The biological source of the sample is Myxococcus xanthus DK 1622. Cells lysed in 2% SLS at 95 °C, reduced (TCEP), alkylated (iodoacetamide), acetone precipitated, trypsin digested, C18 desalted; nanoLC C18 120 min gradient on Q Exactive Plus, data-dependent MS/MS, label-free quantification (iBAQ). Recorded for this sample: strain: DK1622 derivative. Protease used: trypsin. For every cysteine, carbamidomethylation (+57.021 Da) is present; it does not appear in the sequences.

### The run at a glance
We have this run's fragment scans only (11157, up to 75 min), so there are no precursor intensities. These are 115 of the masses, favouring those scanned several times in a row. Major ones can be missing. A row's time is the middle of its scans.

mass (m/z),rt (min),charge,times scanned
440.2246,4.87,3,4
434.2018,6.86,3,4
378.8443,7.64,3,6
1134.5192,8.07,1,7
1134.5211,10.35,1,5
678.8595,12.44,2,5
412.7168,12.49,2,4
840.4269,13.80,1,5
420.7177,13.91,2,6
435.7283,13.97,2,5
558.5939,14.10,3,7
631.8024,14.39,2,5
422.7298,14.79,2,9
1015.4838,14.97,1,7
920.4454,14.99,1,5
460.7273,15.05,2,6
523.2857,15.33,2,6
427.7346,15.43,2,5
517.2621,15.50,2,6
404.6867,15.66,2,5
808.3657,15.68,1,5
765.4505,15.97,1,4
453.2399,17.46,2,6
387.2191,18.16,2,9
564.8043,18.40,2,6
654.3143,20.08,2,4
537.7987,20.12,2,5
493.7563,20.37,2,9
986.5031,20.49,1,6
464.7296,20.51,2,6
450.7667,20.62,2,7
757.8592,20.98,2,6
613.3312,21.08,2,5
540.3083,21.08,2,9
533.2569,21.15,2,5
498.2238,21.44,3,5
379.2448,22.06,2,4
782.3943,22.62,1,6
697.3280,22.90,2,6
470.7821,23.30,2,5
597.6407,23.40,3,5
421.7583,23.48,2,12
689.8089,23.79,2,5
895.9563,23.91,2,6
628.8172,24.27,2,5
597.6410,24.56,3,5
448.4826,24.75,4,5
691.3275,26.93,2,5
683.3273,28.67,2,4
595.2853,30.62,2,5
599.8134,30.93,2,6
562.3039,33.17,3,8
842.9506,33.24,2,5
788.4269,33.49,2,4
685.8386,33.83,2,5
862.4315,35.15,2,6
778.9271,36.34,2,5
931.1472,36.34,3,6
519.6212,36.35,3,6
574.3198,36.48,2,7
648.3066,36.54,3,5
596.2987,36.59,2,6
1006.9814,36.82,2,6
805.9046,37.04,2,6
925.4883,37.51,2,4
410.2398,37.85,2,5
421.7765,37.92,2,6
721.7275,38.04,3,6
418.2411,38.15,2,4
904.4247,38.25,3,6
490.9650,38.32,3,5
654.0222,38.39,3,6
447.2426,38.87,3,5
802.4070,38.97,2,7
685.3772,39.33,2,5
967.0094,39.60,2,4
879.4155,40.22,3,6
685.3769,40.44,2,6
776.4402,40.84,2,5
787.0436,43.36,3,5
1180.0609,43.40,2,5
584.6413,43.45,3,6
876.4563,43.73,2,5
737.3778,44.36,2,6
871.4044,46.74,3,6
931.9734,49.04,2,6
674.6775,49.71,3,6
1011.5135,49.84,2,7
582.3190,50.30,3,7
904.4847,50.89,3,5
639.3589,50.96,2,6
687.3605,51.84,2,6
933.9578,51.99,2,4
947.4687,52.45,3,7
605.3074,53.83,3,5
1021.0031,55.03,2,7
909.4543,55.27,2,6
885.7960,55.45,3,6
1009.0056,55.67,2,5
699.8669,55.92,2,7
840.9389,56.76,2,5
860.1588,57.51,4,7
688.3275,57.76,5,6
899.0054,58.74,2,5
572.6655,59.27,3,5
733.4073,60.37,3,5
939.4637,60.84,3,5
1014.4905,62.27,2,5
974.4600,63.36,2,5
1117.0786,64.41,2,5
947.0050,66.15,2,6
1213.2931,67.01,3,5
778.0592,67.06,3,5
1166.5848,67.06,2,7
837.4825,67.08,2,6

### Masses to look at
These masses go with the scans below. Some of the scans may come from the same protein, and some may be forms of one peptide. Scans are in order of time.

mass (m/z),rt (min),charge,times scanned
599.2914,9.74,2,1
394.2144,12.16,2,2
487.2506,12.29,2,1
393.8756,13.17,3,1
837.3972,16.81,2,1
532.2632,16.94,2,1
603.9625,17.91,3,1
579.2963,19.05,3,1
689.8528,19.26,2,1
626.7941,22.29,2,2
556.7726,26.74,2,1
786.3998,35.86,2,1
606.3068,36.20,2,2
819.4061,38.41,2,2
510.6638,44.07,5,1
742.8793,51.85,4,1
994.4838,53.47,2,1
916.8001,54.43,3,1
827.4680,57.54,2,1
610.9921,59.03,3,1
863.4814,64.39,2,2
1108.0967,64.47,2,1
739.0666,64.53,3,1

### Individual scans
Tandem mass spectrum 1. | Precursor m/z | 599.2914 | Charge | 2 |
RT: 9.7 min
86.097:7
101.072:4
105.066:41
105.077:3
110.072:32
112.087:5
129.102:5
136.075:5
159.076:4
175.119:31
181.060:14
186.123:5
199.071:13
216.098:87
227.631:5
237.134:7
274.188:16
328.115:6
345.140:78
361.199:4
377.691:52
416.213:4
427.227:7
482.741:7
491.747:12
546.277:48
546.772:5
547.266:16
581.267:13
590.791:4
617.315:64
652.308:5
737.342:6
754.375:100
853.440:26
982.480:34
Peptide call: SQEVHAGQWR - confident, 99%
From: D-3-phosphoglycerate dehydrogenase (serA, Q1CYP3)
Annotated peaks:
754.375  y6
216.098  b2
345.140  b3
617.315  y5
377.691  y6 2+
546.277  y4
982.480  y8
110.072  imm(H)
175.119  y1
853.440  y7
547.266  y9-NH3 2+
581.267  b5
199.071  b2-NH3
491.747  y8 2+
427.227  y7 2+
237.134  int VH
482.741  y8-H2O 2+
737.342  y6-NH3
328.115  b3-NH3
112.087  imm(R-NH3)
652.308  b6
546.772  y9-H2O 2+
361.199  y2
101.072  imm(Q)

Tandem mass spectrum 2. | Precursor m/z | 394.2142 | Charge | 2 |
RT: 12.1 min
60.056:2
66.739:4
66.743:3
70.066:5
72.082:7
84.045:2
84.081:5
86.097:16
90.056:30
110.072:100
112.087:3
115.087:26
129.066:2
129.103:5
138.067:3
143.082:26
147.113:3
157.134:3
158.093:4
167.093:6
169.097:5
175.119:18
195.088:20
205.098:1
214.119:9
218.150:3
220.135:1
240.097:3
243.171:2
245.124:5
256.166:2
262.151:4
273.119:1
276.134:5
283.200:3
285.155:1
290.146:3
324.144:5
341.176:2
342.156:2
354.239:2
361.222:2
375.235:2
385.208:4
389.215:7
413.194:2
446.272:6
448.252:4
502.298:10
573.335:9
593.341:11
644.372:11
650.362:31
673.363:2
Peptide call: HGFAISR - confident, 99%
From: Lipoprotein (MXAN_2183, Q1DAB7)
Annotated peaks:
110.072  imm(H)
650.362  y6
195.088  b2
175.119  y1
86.097  imm(L/I)
593.341  y5
446.272  y4
167.093  a2
276.134  int GFA
245.124  y2-NH3
324.144  b3-H2O
158.093  y1-NH3
262.151  y2
385.208  prec-H2O 2+
112.087  imm(R-NH3)
413.194  b4
342.156  b3
375.235  y3
205.098  int GF

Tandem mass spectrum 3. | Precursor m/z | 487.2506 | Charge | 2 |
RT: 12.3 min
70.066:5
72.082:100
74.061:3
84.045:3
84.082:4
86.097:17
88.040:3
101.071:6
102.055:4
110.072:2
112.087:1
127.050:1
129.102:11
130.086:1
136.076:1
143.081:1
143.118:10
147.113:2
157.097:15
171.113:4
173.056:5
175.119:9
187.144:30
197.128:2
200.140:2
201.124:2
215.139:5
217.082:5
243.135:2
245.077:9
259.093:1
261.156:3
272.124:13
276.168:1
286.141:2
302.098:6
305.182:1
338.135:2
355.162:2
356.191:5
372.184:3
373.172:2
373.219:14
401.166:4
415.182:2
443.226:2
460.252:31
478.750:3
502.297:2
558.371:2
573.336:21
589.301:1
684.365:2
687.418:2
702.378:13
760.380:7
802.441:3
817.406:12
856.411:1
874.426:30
Peptide call: VGDELSPTR - confident, 99%
From: Outer membrane protein assembly factor BamA (MXAN_4728, Q1D383)
Annotated peaks:
72.082  imm(V)
460.252  y4
874.426  y8
573.336  y5
86.097  imm(L/I)
157.097  b2
373.219  y3
702.378  y6
272.124  b3
817.406  y7
129.102  a2
245.077  int DE
175.119  y1
302.098  int GDE
70.066  imm(P)
356.191  y3-NH3
173.056  int GD
215.139  int EL-CO
217.082  int DE-CO
102.055  imm(E)
401.166  b4
88.040  imm(D)
84.045  imm(E-H2O)
74.061  imm(T)
201.124  int LS
684.365  y6-H2O
373.172  a4
243.135  int EL
443.226  y4-NH3
286.141  int SPT
415.182  int GDEL
112.087  imm(R-NH3)
856.411  y8-H2O
276.168  y2

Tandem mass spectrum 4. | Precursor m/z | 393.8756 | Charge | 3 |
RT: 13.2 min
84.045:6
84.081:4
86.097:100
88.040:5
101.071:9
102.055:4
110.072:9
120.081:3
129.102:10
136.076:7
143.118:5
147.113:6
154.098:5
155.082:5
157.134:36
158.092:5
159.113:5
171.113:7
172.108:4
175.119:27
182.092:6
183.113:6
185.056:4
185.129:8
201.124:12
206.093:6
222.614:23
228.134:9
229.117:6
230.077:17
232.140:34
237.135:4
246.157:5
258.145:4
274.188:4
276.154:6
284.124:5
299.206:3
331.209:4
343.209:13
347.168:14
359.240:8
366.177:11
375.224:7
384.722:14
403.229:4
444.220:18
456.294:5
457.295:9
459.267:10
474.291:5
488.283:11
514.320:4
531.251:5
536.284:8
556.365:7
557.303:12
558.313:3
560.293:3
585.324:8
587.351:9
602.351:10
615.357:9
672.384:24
Peptide call: VEHVALSPDGR - confident, 99%
From: WD domain G-beta repeat protein (MXAN_3792, Q1D5U9)
Annotated peaks:
86.097  imm(L/I)
157.134  int AL-CO
232.140  y2
175.119  y1
222.614  y4 2+
444.220  y4
347.168  y3
201.124  a2
366.177  b3
110.072  imm(H)
536.284  b5
185.129  int AL
171.113  int VA
229.117  b2
84.045  imm(E-H2O)
88.040  imm(D)
158.092  y1-NH3
143.118  int VA-CO
531.251  y5
102.055  imm(E)
237.135  int HV

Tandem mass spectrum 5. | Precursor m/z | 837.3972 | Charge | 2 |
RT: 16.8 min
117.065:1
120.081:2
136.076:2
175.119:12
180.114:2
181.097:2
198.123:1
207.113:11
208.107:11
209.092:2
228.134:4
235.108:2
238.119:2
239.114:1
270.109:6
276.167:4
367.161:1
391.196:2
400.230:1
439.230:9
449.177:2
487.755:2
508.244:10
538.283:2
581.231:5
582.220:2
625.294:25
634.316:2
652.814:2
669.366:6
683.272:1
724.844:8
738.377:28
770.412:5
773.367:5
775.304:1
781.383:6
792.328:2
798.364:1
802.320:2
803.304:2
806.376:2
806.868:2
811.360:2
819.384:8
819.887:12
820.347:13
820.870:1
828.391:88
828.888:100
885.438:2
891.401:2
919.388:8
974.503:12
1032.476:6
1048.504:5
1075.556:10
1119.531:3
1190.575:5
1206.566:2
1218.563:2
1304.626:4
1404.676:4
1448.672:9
Peptide call: QPGSNDTHVIGEYTR - confident, 99%
From: Lipoprotein (MXAN_6367, Q1CYN2)
Annotated peaks:
828.888  prec-NH3 2+
828.391  prec-H2O 2+
738.377  y6
625.294  y5
974.503  y8
175.119  y1
208.107  b2-H2O
1075.556  y9
1448.672  y13
439.230  y3
919.388  b9-NH3
724.844  y13 2+
1032.476  b10-NH3
1190.575  y10
581.231  b6-H2O
773.367  y14 2+
276.167  y2
1304.626  y11
209.092  b2-NH3
582.220  b6-NH3
538.283  y9 2+
136.076  imm(Y)
487.755  y8 2+
652.814  y11 2+
198.123  a2
239.114  int TH

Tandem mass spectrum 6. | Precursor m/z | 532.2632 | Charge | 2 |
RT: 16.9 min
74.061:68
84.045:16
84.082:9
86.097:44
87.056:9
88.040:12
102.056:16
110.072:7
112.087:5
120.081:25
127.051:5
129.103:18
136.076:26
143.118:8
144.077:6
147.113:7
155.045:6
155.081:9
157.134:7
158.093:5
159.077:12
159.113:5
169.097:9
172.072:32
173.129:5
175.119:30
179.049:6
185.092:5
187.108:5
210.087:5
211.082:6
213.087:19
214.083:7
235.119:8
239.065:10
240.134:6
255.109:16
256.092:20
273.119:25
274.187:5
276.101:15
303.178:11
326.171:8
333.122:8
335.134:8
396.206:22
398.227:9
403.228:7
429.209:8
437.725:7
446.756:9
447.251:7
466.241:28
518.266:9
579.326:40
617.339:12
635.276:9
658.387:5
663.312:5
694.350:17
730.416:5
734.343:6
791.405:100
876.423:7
Peptide call: NGTPDIYGAR - confident, 99%
From: Lipoprotein (MXAN_2183, Q1DAB7)
Annotated peaks:
791.405  y7
74.061  imm(T)
86.097  imm(L/I)
579.326  y5
172.072  b2
175.119  y1
466.241  y4
136.076  imm(Y)
273.119  b3
396.206  y7 2+
256.092  b3-NH3
213.087  int PD
694.350  y6
255.109  b3-H2O
159.077  int GT
88.040  imm(D)
303.178  y3
87.056  a1
326.171  int PDI
437.725  y8-H2O 2+
144.077  a2
155.045  b2-NH3
158.093  y1-NH3
112.087  imm(R-NH3)
185.092  int PD-CO

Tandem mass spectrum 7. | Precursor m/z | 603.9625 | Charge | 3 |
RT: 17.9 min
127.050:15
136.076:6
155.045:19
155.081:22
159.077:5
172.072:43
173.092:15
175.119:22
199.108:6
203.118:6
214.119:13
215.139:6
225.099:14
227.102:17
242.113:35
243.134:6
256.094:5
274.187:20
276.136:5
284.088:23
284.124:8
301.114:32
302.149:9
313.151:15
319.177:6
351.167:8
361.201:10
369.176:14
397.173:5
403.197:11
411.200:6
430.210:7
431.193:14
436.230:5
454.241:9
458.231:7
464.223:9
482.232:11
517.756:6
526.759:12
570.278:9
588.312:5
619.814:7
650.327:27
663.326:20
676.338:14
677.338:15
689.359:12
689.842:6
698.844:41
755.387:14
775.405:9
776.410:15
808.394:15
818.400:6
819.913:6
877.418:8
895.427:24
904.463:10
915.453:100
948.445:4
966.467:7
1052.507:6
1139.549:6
Peptide call: GNELASVSHPETGGAEVR - confident, 99%
From: WD domain G-beta repeat protein (MXAN_3792, Q1D5U9)
Annotated peaks:
915.453  y9
172.072  b2
698.844  y14 2+
301.114  b3
895.427  b9
284.088  b3-NH3
175.119  y1
274.187  y2
663.326  y13 2+
155.045  b2-NH3
227.102  int PE
755.387  y15 2+
225.099  int SH
526.759  y10 2+
689.359  y7
570.278  y11 2+
877.418  b9-H2O
619.814  y12 2+
458.231  y9 2+
517.756  y10-H2O 2+
818.400  y8
689.842  y14-H2O 2+
819.913  y16 2+
1052.507  y10
215.139  int EL-CO
199.108  int PE-CO
411.200  int SVSH
1139.549  y11
243.134  int EL
397.173  b4-NH3
588.312  y6
159.077  int AS

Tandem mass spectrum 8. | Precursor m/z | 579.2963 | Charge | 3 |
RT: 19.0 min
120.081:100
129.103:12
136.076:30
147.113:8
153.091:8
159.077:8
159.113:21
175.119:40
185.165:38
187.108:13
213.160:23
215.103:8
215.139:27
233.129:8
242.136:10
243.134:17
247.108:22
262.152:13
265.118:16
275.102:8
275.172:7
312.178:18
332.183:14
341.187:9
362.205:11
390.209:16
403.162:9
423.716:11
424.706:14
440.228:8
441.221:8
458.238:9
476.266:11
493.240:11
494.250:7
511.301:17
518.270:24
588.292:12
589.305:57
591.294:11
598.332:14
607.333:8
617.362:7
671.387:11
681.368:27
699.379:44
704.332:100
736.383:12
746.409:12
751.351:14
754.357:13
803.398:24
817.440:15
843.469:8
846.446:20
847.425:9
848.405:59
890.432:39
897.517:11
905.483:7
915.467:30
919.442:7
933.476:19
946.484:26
Peptide call: RPASVSTFSVDAQQSR - confident, 99%
From: WD domain G-beta repeat protein (MXAN_3792, Q1D5U9)
Annotated peaks:
704.332  y6
120.081  imm(F)
589.305  y5
699.379  b7
175.119  y1
890.432  y8
915.467  b9-H2O
681.368  b7-H2O
803.398  y7
518.270  y4
159.113  int SV-CO
846.446  b8
933.476  b9
511.301  b5
390.209  y3
598.332  b6
262.152  y2
187.108  int SV
671.387  a7
458.238  b9-H2O 2+
341.187  b7-H2O 2+
159.077  int AS
215.103  int VD
905.483  a9
Further peaks fit a co-eluting peptide: VLEAEASAIQK, charge 2, m/z 579.82; its peaks: y1 147.113, b2 213.160, y2 275.172, y6 617.362, y7 746.409, y8 817.440, y9 946.484

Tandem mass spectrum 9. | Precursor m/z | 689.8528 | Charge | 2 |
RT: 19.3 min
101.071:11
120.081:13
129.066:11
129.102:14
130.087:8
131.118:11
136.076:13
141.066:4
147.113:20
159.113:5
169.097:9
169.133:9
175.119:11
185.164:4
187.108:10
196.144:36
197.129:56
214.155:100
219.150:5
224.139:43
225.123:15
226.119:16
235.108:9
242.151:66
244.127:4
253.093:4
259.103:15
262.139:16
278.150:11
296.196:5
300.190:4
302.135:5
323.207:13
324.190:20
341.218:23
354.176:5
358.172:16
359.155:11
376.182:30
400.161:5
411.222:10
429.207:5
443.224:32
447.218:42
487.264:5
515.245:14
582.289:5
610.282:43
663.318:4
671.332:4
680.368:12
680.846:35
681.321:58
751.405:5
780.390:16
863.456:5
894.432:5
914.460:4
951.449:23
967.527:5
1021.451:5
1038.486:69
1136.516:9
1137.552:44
Peptide call: QLVSGNVAYANDK - confident, 99%
From: Lipoprotein (MXAN_2183, Q1DAB7)
Annotated peaks:
214.155  a2
1038.486  y10
242.151  b2
681.321  y6
1137.552  y11
610.282  y5
224.139  b2-H2O
447.218  y4
680.846  prec-H2O 2+
376.182  y3
951.449  y9
341.218  b3
324.190  b3-NH3
147.113  y1
780.390  y7
358.172  y3-H2O
262.139  y2
225.123  b2-NH3
259.103  int SGN
129.102  y1-H2O
323.207  b3-H2O
136.076  imm(Y)
680.368  b7-H2O
359.155  y3-NH3
101.071  a1
187.108  int VS
411.222  b4-NH3
235.108  int AY
169.097  int VS-H2O
130.087  y1-NH3
894.432  y8
582.289  b6-NH3
751.405  b8-H2O
159.113  int VS-CO
429.207  y4-H2O
1021.451  y10-NH3
244.127  y2-H2O
300.190  int LVS

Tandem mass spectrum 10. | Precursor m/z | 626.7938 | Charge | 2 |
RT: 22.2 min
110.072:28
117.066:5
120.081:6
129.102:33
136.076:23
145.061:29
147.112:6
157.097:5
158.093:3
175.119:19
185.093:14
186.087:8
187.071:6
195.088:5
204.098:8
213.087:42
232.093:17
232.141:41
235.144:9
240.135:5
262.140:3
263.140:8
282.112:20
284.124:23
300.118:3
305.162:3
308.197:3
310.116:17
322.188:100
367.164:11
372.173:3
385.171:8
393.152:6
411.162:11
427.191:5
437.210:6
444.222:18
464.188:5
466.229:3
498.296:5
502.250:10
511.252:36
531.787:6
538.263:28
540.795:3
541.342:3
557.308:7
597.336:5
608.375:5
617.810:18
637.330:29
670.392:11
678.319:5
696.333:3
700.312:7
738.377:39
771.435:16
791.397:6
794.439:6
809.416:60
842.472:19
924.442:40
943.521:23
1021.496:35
Peptide call: SGSPDATVTDFR - confident, 99%
From: Outer membrane protein assembly factor BamA (MXAN_4728, Q1D383)
Annotated peaks:
322.188  y2
809.416  y7
213.087  int PD
924.442  y8
738.377  y6
511.252  y9 2+
1021.496  y9
145.061  b2
637.330  y5
538.263  y4
284.124  int PDA
175.119  y1
232.093  b3
185.093  int SP
502.250  y9-H2O 2+
385.171  int PDAT
204.098  a3
791.397  y7-H2O
187.071  int DA
437.210  y3
120.081  imm(F)
117.066  a2
157.097  int SP-CO
300.118  int SPD
158.093  y1-NH3
305.162  y2-NH3

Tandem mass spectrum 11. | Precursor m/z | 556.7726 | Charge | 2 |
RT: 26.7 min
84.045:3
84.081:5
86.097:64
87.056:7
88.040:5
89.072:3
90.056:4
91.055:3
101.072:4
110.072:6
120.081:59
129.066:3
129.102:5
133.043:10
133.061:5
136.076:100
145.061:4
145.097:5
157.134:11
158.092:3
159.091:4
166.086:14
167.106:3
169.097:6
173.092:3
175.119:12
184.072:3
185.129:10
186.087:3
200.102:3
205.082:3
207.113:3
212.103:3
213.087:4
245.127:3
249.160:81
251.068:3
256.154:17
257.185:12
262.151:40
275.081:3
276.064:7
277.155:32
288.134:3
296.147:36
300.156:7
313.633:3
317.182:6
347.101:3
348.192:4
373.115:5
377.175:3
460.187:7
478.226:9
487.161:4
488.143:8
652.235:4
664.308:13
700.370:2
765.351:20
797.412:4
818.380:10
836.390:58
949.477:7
Peptide call: YLATWTDSR - confident, 99%
From: Lipoprotein (MXAN_2183, Q1DAB7)
Annotated peaks:
136.076  imm(Y)
249.160  a2
86.097  imm(L/I)
836.390  y7
262.151  y2
277.155  b2
765.351  y6
664.308  y5
175.119  y1
157.134  int LA-CO
185.129  int LA
818.380  y7-H2O
478.226  y4
949.477  y8
88.040  imm(D)
145.097  int AT-CO
159.091  imm(W)
348.192  b3
158.092  y1-NH3
288.134  int TW
173.092  int AT
245.127  y2-NH3
377.175  y3

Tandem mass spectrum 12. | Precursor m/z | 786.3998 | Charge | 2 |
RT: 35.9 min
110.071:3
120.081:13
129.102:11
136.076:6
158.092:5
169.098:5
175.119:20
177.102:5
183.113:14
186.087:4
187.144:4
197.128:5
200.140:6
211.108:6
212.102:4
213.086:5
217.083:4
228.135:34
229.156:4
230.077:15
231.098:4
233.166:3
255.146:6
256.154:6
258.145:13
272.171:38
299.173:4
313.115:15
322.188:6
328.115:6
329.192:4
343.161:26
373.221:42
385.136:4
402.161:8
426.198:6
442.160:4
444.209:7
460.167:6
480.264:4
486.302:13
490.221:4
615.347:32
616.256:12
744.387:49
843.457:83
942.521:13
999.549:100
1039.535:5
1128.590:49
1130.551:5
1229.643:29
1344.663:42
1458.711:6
Peptide call: INDTEGVVEEITPR - confident, 99%
From: Transporter, small conductance mechanosensitive ion channel (MscS) family (MXAN_0606, Q1DEP9)
Annotated peaks:
999.549  y9
843.457  y7
744.387  y6
1128.590  y10
1344.663  y12
373.221  y3
272.171  y2
228.135  b2
615.347  y5
1229.643  y11
343.161  b3
175.119  y1
230.077  int ND
486.302  y4
942.521  y8
444.209  b4
200.140  a2
255.146  y2-NH3
426.198  b4-H2O
460.167  int NDTE
211.108  b2-NH3
1458.711  y13
158.092  y1-NH3
213.086  int TE-H2O
231.098  int TE
217.083  int DT

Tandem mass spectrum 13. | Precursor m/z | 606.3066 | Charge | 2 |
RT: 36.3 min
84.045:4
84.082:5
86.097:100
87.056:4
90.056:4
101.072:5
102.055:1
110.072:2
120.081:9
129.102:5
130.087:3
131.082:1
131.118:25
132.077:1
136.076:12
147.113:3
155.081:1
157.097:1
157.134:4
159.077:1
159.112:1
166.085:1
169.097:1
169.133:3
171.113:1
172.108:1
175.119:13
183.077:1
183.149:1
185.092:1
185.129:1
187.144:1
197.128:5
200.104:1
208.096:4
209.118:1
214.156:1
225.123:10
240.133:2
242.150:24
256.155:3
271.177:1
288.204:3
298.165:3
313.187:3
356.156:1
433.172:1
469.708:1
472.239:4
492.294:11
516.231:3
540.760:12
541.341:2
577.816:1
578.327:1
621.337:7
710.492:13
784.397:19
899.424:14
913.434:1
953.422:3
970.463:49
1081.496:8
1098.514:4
Peptide call: IQADYEGFIR - confident, 99%
From: Outer membrane protein assembly factor BamA (MXAN_4728, Q1D383)
Annotated peaks:
86.097  imm(L/I)
970.463  y8
242.150  b2
784.397  y6
899.424  y7
175.119  y1
136.076  imm(Y)
540.760  y9-H2O 2+
492.294  y4
225.123  b2-NH3
120.081  imm(F)
1081.496  y9-NH3
621.337  y5
101.072  imm(Q)
1098.514  y9
84.045  imm(E-H2O)
288.204  y2
313.187  b3
200.104  int QA
102.055  imm(E)
214.156  a2
172.108  int QA-CO
271.177  y2-NH3

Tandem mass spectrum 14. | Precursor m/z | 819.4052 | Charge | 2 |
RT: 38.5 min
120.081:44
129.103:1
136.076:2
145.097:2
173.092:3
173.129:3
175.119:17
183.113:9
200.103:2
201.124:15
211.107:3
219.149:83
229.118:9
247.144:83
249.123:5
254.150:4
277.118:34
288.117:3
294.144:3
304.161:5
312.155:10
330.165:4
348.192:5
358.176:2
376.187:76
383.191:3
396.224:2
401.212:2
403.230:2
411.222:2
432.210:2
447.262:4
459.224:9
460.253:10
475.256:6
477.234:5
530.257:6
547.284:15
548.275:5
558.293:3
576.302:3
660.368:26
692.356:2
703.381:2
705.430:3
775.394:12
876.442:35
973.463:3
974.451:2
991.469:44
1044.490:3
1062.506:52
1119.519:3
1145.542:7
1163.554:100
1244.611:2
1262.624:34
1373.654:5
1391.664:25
Peptide call: VFEVTADTDLSGVER - confident, 99%
From: Lipoprotein (MXAN_6367, Q1CYN2)
Annotated peaks:
1163.554  y11
247.144  b2
219.149  a2
376.187  b3
1062.506  y10
991.469  y9
120.081  imm(F)
876.442  y8
1262.624  y12
277.118  int FE
660.368  y6
1391.664  y13
175.119  y1
547.284  y5
201.124  int VT
775.394  y7
460.253  y4
312.155  int EVT-H2O
229.118  int EV
183.113  int VT-H2O
1145.542  y11-H2O
475.256  b4
530.257  y5-NH3
304.161  y2
348.192  a3
249.123  int FE-CO
1373.654  y13-H2O
477.234  int FEVT
447.262  a4
330.165  int EVT
973.463  y9-H2O
173.092  int TA
288.117  int TAD
211.107  int EV-H2O
558.293  b5-H2O
1044.490  y10-H2O
173.129  int VT-CO
576.302  b5
145.097  int TA-CO
358.176  b3-H2O
974.451  y9-NH3
403.230  y3
1244.611  y12-H2O

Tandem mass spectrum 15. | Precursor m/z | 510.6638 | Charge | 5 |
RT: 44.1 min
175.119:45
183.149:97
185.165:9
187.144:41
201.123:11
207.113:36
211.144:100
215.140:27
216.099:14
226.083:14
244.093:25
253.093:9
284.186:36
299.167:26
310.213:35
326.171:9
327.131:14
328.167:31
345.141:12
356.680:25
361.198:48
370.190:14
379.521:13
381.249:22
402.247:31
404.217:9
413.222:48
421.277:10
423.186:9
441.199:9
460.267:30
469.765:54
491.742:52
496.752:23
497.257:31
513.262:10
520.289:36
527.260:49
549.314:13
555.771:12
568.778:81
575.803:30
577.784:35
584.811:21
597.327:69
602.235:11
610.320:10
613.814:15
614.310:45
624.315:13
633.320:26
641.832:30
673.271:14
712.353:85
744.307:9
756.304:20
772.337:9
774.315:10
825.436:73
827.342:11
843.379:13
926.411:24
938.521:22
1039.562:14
Peptide call: PLVAPHHDDATLNETLLDHVWR - confident, 99%
From: Oxidoredutase membrane subunit, NrfD family (MXAN_6080, Q1CZF8)
Annotated peaks:
211.144  b2
183.149  a2
712.353  y5
568.778  b11-H2O 2+
825.436  y6
597.327  y4
469.765  y7 2+
491.742  b9 2+
527.260  b10 2+
361.198  y2
413.222  y6 2+
175.119  y1
187.144  int TL-CO
520.289  y8 2+
310.213  b3
577.784  b11 2+
328.167  b9 3+
460.267  y3
641.832  y10 2+
575.803  y9-H2O 2+
215.140  int TL
633.320  y10-NH3 2+
299.167  y4 2+
244.093  int NE
356.680  y5 2+
938.521  y7
381.249  b4
584.811  y9 2+
226.083  int NE-H2O
216.099  int NE-CO
673.271  int PHHDDA
327.131  int NET-H2O
1039.562  y8
345.141  int NET
602.235  int PHHDD
253.093  int HD
404.217  y6-H2O 2+

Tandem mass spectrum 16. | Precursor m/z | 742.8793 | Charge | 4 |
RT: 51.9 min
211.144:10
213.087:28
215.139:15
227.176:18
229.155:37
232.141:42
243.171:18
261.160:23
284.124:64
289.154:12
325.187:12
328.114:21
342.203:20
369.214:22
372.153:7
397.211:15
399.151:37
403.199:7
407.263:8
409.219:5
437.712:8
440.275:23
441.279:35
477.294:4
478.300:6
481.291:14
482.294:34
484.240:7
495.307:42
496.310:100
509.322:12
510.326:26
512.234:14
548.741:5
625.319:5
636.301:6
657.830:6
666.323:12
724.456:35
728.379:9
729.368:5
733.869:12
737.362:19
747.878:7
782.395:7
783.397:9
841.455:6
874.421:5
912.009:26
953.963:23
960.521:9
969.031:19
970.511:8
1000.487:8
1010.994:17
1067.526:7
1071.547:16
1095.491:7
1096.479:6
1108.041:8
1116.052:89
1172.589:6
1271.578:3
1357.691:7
Peptide call: LLDPDAIPLNPGLRPDAYYHATAFDGR - fairly confident, 90%
From: Lipoprotein (MXAN_2183, Q1DAB7)
Annotated peaks:
1116.052  y20 2+
284.124  int PDA
232.141  y2
399.151  int DPDA
953.963  y17 2+
328.114  int DPD
342.203  b3
737.362  y7
227.176  b2
1010.994  y18 2+
397.211  int PDAI
325.187  int PLN
666.323  y6
437.712  y8 2+
1067.526  y19 2+
1172.589  y21 2+
636.301  y11 2+
874.421  y8
625.319  b6
1271.578  y11

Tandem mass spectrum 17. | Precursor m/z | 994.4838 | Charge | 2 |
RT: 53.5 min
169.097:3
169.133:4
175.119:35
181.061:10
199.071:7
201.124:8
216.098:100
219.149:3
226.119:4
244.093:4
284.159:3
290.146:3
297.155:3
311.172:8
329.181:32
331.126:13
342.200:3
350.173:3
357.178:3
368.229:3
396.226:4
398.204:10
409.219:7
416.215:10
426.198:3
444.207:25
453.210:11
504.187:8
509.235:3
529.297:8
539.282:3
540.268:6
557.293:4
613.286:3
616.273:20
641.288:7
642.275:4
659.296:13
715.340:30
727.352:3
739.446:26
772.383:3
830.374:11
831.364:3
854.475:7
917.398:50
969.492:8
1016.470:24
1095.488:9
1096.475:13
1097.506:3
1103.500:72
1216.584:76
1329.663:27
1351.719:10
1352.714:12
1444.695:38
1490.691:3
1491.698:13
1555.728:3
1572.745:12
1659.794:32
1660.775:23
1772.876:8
Peptide call: SQLSQDILSVSDVYYDR - confident, 99%
From: Outer membrane protein assembly factor BamA (MXAN_4728, Q1D383)
Annotated peaks:
216.098  b2
1216.584  y10
1103.500  y9
917.398  y7
1444.695  y12
175.119  y1
329.181  b3
1659.794  y14
715.340  y5
1329.663  y11
444.207  int LSQD
1016.470  y8
616.273  y4
659.296  b6
331.126  int SQD
1572.745  y13
453.210  y3
830.374  y6
398.204  b4-H2O
416.215  b4
311.172  b3-H2O
1772.876  y15
201.124  int LS
641.288  b6-H2O
199.071  b2-NH3
244.093  int QD
642.275  b6-NH3
357.178  int QDI
772.383  b7
1555.728  y13-NH3
342.200  int DIL
290.146  y2

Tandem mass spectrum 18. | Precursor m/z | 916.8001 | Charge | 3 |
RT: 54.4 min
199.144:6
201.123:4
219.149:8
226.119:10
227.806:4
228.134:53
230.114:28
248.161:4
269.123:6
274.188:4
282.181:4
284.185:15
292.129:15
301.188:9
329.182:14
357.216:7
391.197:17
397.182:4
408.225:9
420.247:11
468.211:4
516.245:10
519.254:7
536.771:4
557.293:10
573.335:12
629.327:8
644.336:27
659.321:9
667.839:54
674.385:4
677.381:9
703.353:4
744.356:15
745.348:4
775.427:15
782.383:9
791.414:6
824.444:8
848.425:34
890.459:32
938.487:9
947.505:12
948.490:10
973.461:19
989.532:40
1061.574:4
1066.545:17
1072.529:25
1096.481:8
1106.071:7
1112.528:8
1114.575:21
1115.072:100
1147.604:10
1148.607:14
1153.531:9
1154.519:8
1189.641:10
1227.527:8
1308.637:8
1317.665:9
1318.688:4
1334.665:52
Peptide call: TGAVLDPDGFVISAAPGNQNFSAVTATK - confident, 99%
From: Lipoprotein (MXAN_2183, Q1DAB7)
Annotated peaks:
667.839  y13 2+
228.134  int GAV
1334.665  y13
230.114  b3
1072.529  b11
973.461  b10
1066.545  y10
329.182  b4
573.335  y6-NH3
420.247  y4
557.293  b6
226.119  int APG
516.245  int PDGFV
659.321  y13-NH3 2+
301.188  y3-H2O
938.487  y9
1317.665  y13-NH3
782.383  y16 2+
677.381  y7
629.327  int PDGFVI
824.444  y8
269.123  int PGN
248.161  y2
703.353  y14 2+
397.182  int PGNQ

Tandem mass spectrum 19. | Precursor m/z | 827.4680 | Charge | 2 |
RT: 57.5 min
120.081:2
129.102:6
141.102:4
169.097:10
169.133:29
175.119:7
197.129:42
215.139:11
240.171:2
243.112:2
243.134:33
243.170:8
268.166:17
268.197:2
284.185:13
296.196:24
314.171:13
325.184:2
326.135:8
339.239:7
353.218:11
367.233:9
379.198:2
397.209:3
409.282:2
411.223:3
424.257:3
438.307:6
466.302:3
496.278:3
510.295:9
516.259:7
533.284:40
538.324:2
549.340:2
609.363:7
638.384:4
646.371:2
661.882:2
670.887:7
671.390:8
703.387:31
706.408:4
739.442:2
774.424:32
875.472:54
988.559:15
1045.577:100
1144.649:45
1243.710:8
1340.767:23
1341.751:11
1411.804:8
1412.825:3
Peptide call: IEAPVVGLTAGLPGGFR - confident, 99%
From: WD domain G-beta repeat protein (MXAN_3792, Q1D5U9)
Annotated peaks:
1045.577  y11
875.472  y9
1144.649  y12
197.129  int PV
533.284  y5
243.134  b2
774.424  y8
703.387  y7
169.133  int PV-CO
296.196  int PVV
1340.767  y14
268.166  int APV
988.559  y10
314.171  b3
215.139  a2
353.218  int PVVG
169.097  int AP
367.233  int APVV
510.295  b5
1243.710  y13
671.390  y14 2+ isotope
1411.804  y15
670.887  y14 2+
175.119  y1
609.363  b6
516.259  y5-NH3
706.408  y15 2+
141.102  int AP-CO
466.302  int PVVGL
397.209  int EAPV
411.223  b4
646.371  y6
661.882  y14-H2O 2+
120.081  imm(F)
379.198  y8-NH3 2+
325.184  int GLPG

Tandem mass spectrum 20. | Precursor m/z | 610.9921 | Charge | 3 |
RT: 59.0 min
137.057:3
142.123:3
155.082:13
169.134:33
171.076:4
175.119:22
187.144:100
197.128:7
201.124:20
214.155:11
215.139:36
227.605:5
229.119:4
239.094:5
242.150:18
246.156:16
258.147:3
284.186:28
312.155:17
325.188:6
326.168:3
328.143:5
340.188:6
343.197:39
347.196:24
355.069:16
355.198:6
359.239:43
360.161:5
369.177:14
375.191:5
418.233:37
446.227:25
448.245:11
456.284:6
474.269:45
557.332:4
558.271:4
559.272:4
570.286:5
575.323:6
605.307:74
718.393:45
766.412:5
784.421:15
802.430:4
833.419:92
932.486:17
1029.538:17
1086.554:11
Peptide call: TIQLTSTGPVDLMDLAR - confident, 99%
From: Lipoprotein (MXAN_6367, Q1CYN2)
Annotated peaks:
187.144  a2
833.419  y7
605.307  y5
474.269  y4
718.393  y6
359.239  y3
343.197  b3
215.139  b2
175.119  y1
201.124  int DL-CO
242.150  int IQ
1029.538  y9
312.155  int PVD
932.486  y8
246.156  y2
784.421  b8-H2O
369.177  int GPVD
155.082  int GP
214.155  int IQ-CO
1086.554  y10
197.128  b2-H2O
325.188  b3-H2O
355.198  int TGPV
456.284  b4
360.161  int DLM
802.430  b8
557.332  b5
229.119  int DL
326.168  b3-NH3

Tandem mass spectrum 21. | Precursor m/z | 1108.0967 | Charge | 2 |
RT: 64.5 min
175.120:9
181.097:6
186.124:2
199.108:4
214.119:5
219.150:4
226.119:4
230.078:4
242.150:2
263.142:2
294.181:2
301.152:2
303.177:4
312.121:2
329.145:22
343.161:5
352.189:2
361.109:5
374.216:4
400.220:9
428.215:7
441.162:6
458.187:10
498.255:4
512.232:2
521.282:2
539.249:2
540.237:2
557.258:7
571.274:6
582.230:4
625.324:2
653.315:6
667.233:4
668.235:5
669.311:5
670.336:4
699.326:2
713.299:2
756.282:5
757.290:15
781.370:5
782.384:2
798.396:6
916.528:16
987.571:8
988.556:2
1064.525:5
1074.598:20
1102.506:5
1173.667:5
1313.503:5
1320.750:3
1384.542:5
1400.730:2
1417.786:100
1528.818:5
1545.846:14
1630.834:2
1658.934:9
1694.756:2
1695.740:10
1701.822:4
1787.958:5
Peptide call: VDNVELQPFVSAPSMSIIIR - confident, 99%
From: Lipoprotein (MXAN_1243, Q1DCX1)
Annotated peaks:
1417.786  y13
329.145  b3
1074.598  y10
916.528  y8
1545.846  y14
458.187  int DNVE
1658.934  y15
400.220  a4
175.120  y1
987.571  y9
557.258  b5
428.215  b4
653.315  b6-NH3
798.396  b7
214.119  int NV
1173.667  y11
1528.818  y14-NH3
781.370  b7-NH3
343.161  int NVE
1787.958  y16
1701.822  b16
230.078  int DN
226.119  int QP
670.336  b6
1320.750  y12
186.124  int NV-CO
540.237  b5-NH3
539.249  b5-H2O
312.121  b3-NH3
301.152  a3
242.150  int LQ

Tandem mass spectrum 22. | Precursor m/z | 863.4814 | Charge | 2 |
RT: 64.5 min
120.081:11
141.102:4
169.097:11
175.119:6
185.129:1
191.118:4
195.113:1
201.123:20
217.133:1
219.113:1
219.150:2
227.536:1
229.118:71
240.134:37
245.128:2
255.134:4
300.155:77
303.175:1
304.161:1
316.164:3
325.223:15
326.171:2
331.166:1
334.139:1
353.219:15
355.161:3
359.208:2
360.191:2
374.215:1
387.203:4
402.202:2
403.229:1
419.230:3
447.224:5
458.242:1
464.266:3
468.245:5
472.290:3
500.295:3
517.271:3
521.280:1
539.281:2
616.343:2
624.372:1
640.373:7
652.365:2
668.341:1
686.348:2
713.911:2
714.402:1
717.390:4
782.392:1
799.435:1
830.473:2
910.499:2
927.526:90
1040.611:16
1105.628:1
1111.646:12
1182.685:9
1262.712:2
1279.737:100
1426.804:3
Peptide call: DLAFPAALPLTVNVER - confident, 99%
From: Lipoprotein (MXAN_6367, Q1CYN2)
Annotated peaks:
1279.737  y12
927.526  y8
300.155  b3
229.118  b2
240.134  int PAA
201.123  a2
1040.611  y9
353.219  int PAAL
1111.646  y10
120.081  imm(F)
169.097  int PA
1182.685  y11
640.373  y12 2+
175.119  y1
447.224  b4
717.390  y6
191.118  int AF-CO
387.203  int AFPA
141.102  int PA-CO
1426.804  y13
464.266  y8 2+
316.164  int AFP
517.271  y4
419.230  a4
713.911  y13 2+
686.348  b7
616.343  y5
830.473  y7
910.499  y8-NH3
1262.712  y12-NH3
245.128  int FP
219.113  int AF
799.435  b8
403.229  y3
185.129  int LA
668.341  b7-H2O
217.133  int FP-CO
624.372  int PLTVNV
304.161  y2

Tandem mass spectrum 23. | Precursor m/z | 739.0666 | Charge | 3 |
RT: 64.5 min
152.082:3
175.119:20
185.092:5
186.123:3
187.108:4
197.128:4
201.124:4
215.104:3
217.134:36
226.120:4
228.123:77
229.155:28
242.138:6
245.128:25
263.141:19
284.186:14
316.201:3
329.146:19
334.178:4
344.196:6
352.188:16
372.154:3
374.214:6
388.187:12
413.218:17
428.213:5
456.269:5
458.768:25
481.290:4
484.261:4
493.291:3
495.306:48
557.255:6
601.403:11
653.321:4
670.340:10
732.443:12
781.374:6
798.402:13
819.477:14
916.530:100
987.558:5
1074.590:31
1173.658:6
Same neutral mass as scan 21, in a different charge state and at about the same time. Shared peaks include scan 21's b5, b6, b7, y1, y8, y9, y10 and y11.
Peptide call: VDNVELQPFVSAPSMSIIIR - confident, 99%
From: Lipoprotein (MXAN_1243, Q1DCX1)
Annotated peaks:
916.530  y8
217.134  int PF-CO
1074.590  y10
458.768  y8 2+
245.128  int PF
175.119  y1
329.146  b3
819.477  y7
798.402  b7
732.443  y6
601.403  y5
670.340  b6
781.374  b7-NH3
1173.658  y11
557.255  b5
344.196  int PFV
987.558  y9
428.213  b4
185.092  int PS
334.178  int FVS
653.321  b6-NH3
201.124  int SI
187.108  a2
226.120  int QP
215.104  b2

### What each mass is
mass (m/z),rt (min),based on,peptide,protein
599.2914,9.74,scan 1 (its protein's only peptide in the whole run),SQEVHAGQWR,serA (rests on one peptide)
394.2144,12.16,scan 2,HGFAISR,Lipoprotein (Q1DAB7)
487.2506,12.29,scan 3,VGDELSPTR,Outer membrane protein assembly factor BamA (Q1D383)
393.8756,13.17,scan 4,VEHVALSPDGR,WD domain G-beta repeat protein (Q1D5U9)
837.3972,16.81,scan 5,QPGSNDTHVIGEYTR,Lipoprotein (Q1CYN2)
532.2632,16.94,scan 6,NGTPDIYGAR,Lipoprotein (Q1DAB7)
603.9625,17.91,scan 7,GNELASVSHPETGGAEVR,WD domain G-beta repeat protein (Q1D5U9)
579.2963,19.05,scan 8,RPASVSTFSVDAQQSR,WD domain G-beta repeat protein (Q1D5U9)
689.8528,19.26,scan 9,QLVSGNVAYANDK,Lipoprotein (Q1DAB7)
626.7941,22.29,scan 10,SGSPDATVTDFR,Outer membrane protein assembly factor BamA (Q1D383)
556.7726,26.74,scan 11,YLATWTDSR,Lipoprotein (Q1DAB7)
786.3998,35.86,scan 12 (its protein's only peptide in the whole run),INDTEGVVEEITPR,"Transporter, small conductance mechanosensitive ion channel (MscS) family (Q1DEP9) (rests on one peptide)"
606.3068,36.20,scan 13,IQADYEGFIR,Outer membrane protein assembly factor BamA (Q1D383)
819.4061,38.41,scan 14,VFEVTADTDLSGVER,Lipoprotein (Q1CYN2)
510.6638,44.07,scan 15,PLVAPHHDDATLNETLLDHVWR,"Oxidoredutase membrane subunit, NrfD family (Q1CZF8)"
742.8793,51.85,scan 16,LLDPDAIPLNPGLRPDAYYHATAFDGR,Lipoprotein (Q1DAB7)
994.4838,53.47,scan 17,SQLSQDILSVSDVYYDR,Outer membrane protein assembly factor BamA (Q1D383)
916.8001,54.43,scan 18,TGAVLDPDGFVISAAPGNQNFSAVTATK,Lipoprotein (Q1DAB7)
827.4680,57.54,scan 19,IEAPVVGLTAGLPGGFR,WD domain G-beta repeat protein (Q1D5U9)
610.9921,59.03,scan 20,TIQLTSTGPVDLMDLAR,Lipoprotein (Q1CYN2)
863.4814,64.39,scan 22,DLAFPAALPLTVNVER,Lipoprotein (Q1CYN2)
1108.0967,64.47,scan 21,VDNVELQPFVSAPSMSIIIR,Lipoprotein (Q1DCX1)
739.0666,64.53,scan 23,VDNVELQPFVSAPSMSIIIR,Lipoprotein (Q1DCX1)

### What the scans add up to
- Scans 2, 6, 9, 11, 16 and 18: 6 peptides of Lipoprotein (MXAN_2183, Q1DAB7). These scans cover residues 98-124, 230-238, 252-279, 291-300, 364-370 and 376-388 of its 436 residues.
- Scans 3, 10, 13 and 17: 4 peptides of Outer membrane protein assembly factor BamA (MXAN_4728, Q1D383). These scans cover residues 25-33, 278-294, 470-479 and 638-649 of its 746 residues.
- Scans 4, 7, 8 and 19: 4 peptides of WD domain G-beta repeat protein (MXAN_3792, Q1D5U9). These scans cover residues 10-26, 297-314, 479-494 and 598-608 of its 799 residues.
- Scans 5, 14, 20 and 22: 4 peptides of Lipoprotein (MXAN_6367, Q1CYN2). These scans cover residues 40-55, 82-96, 103-117 and 125-141 of its 181 residues.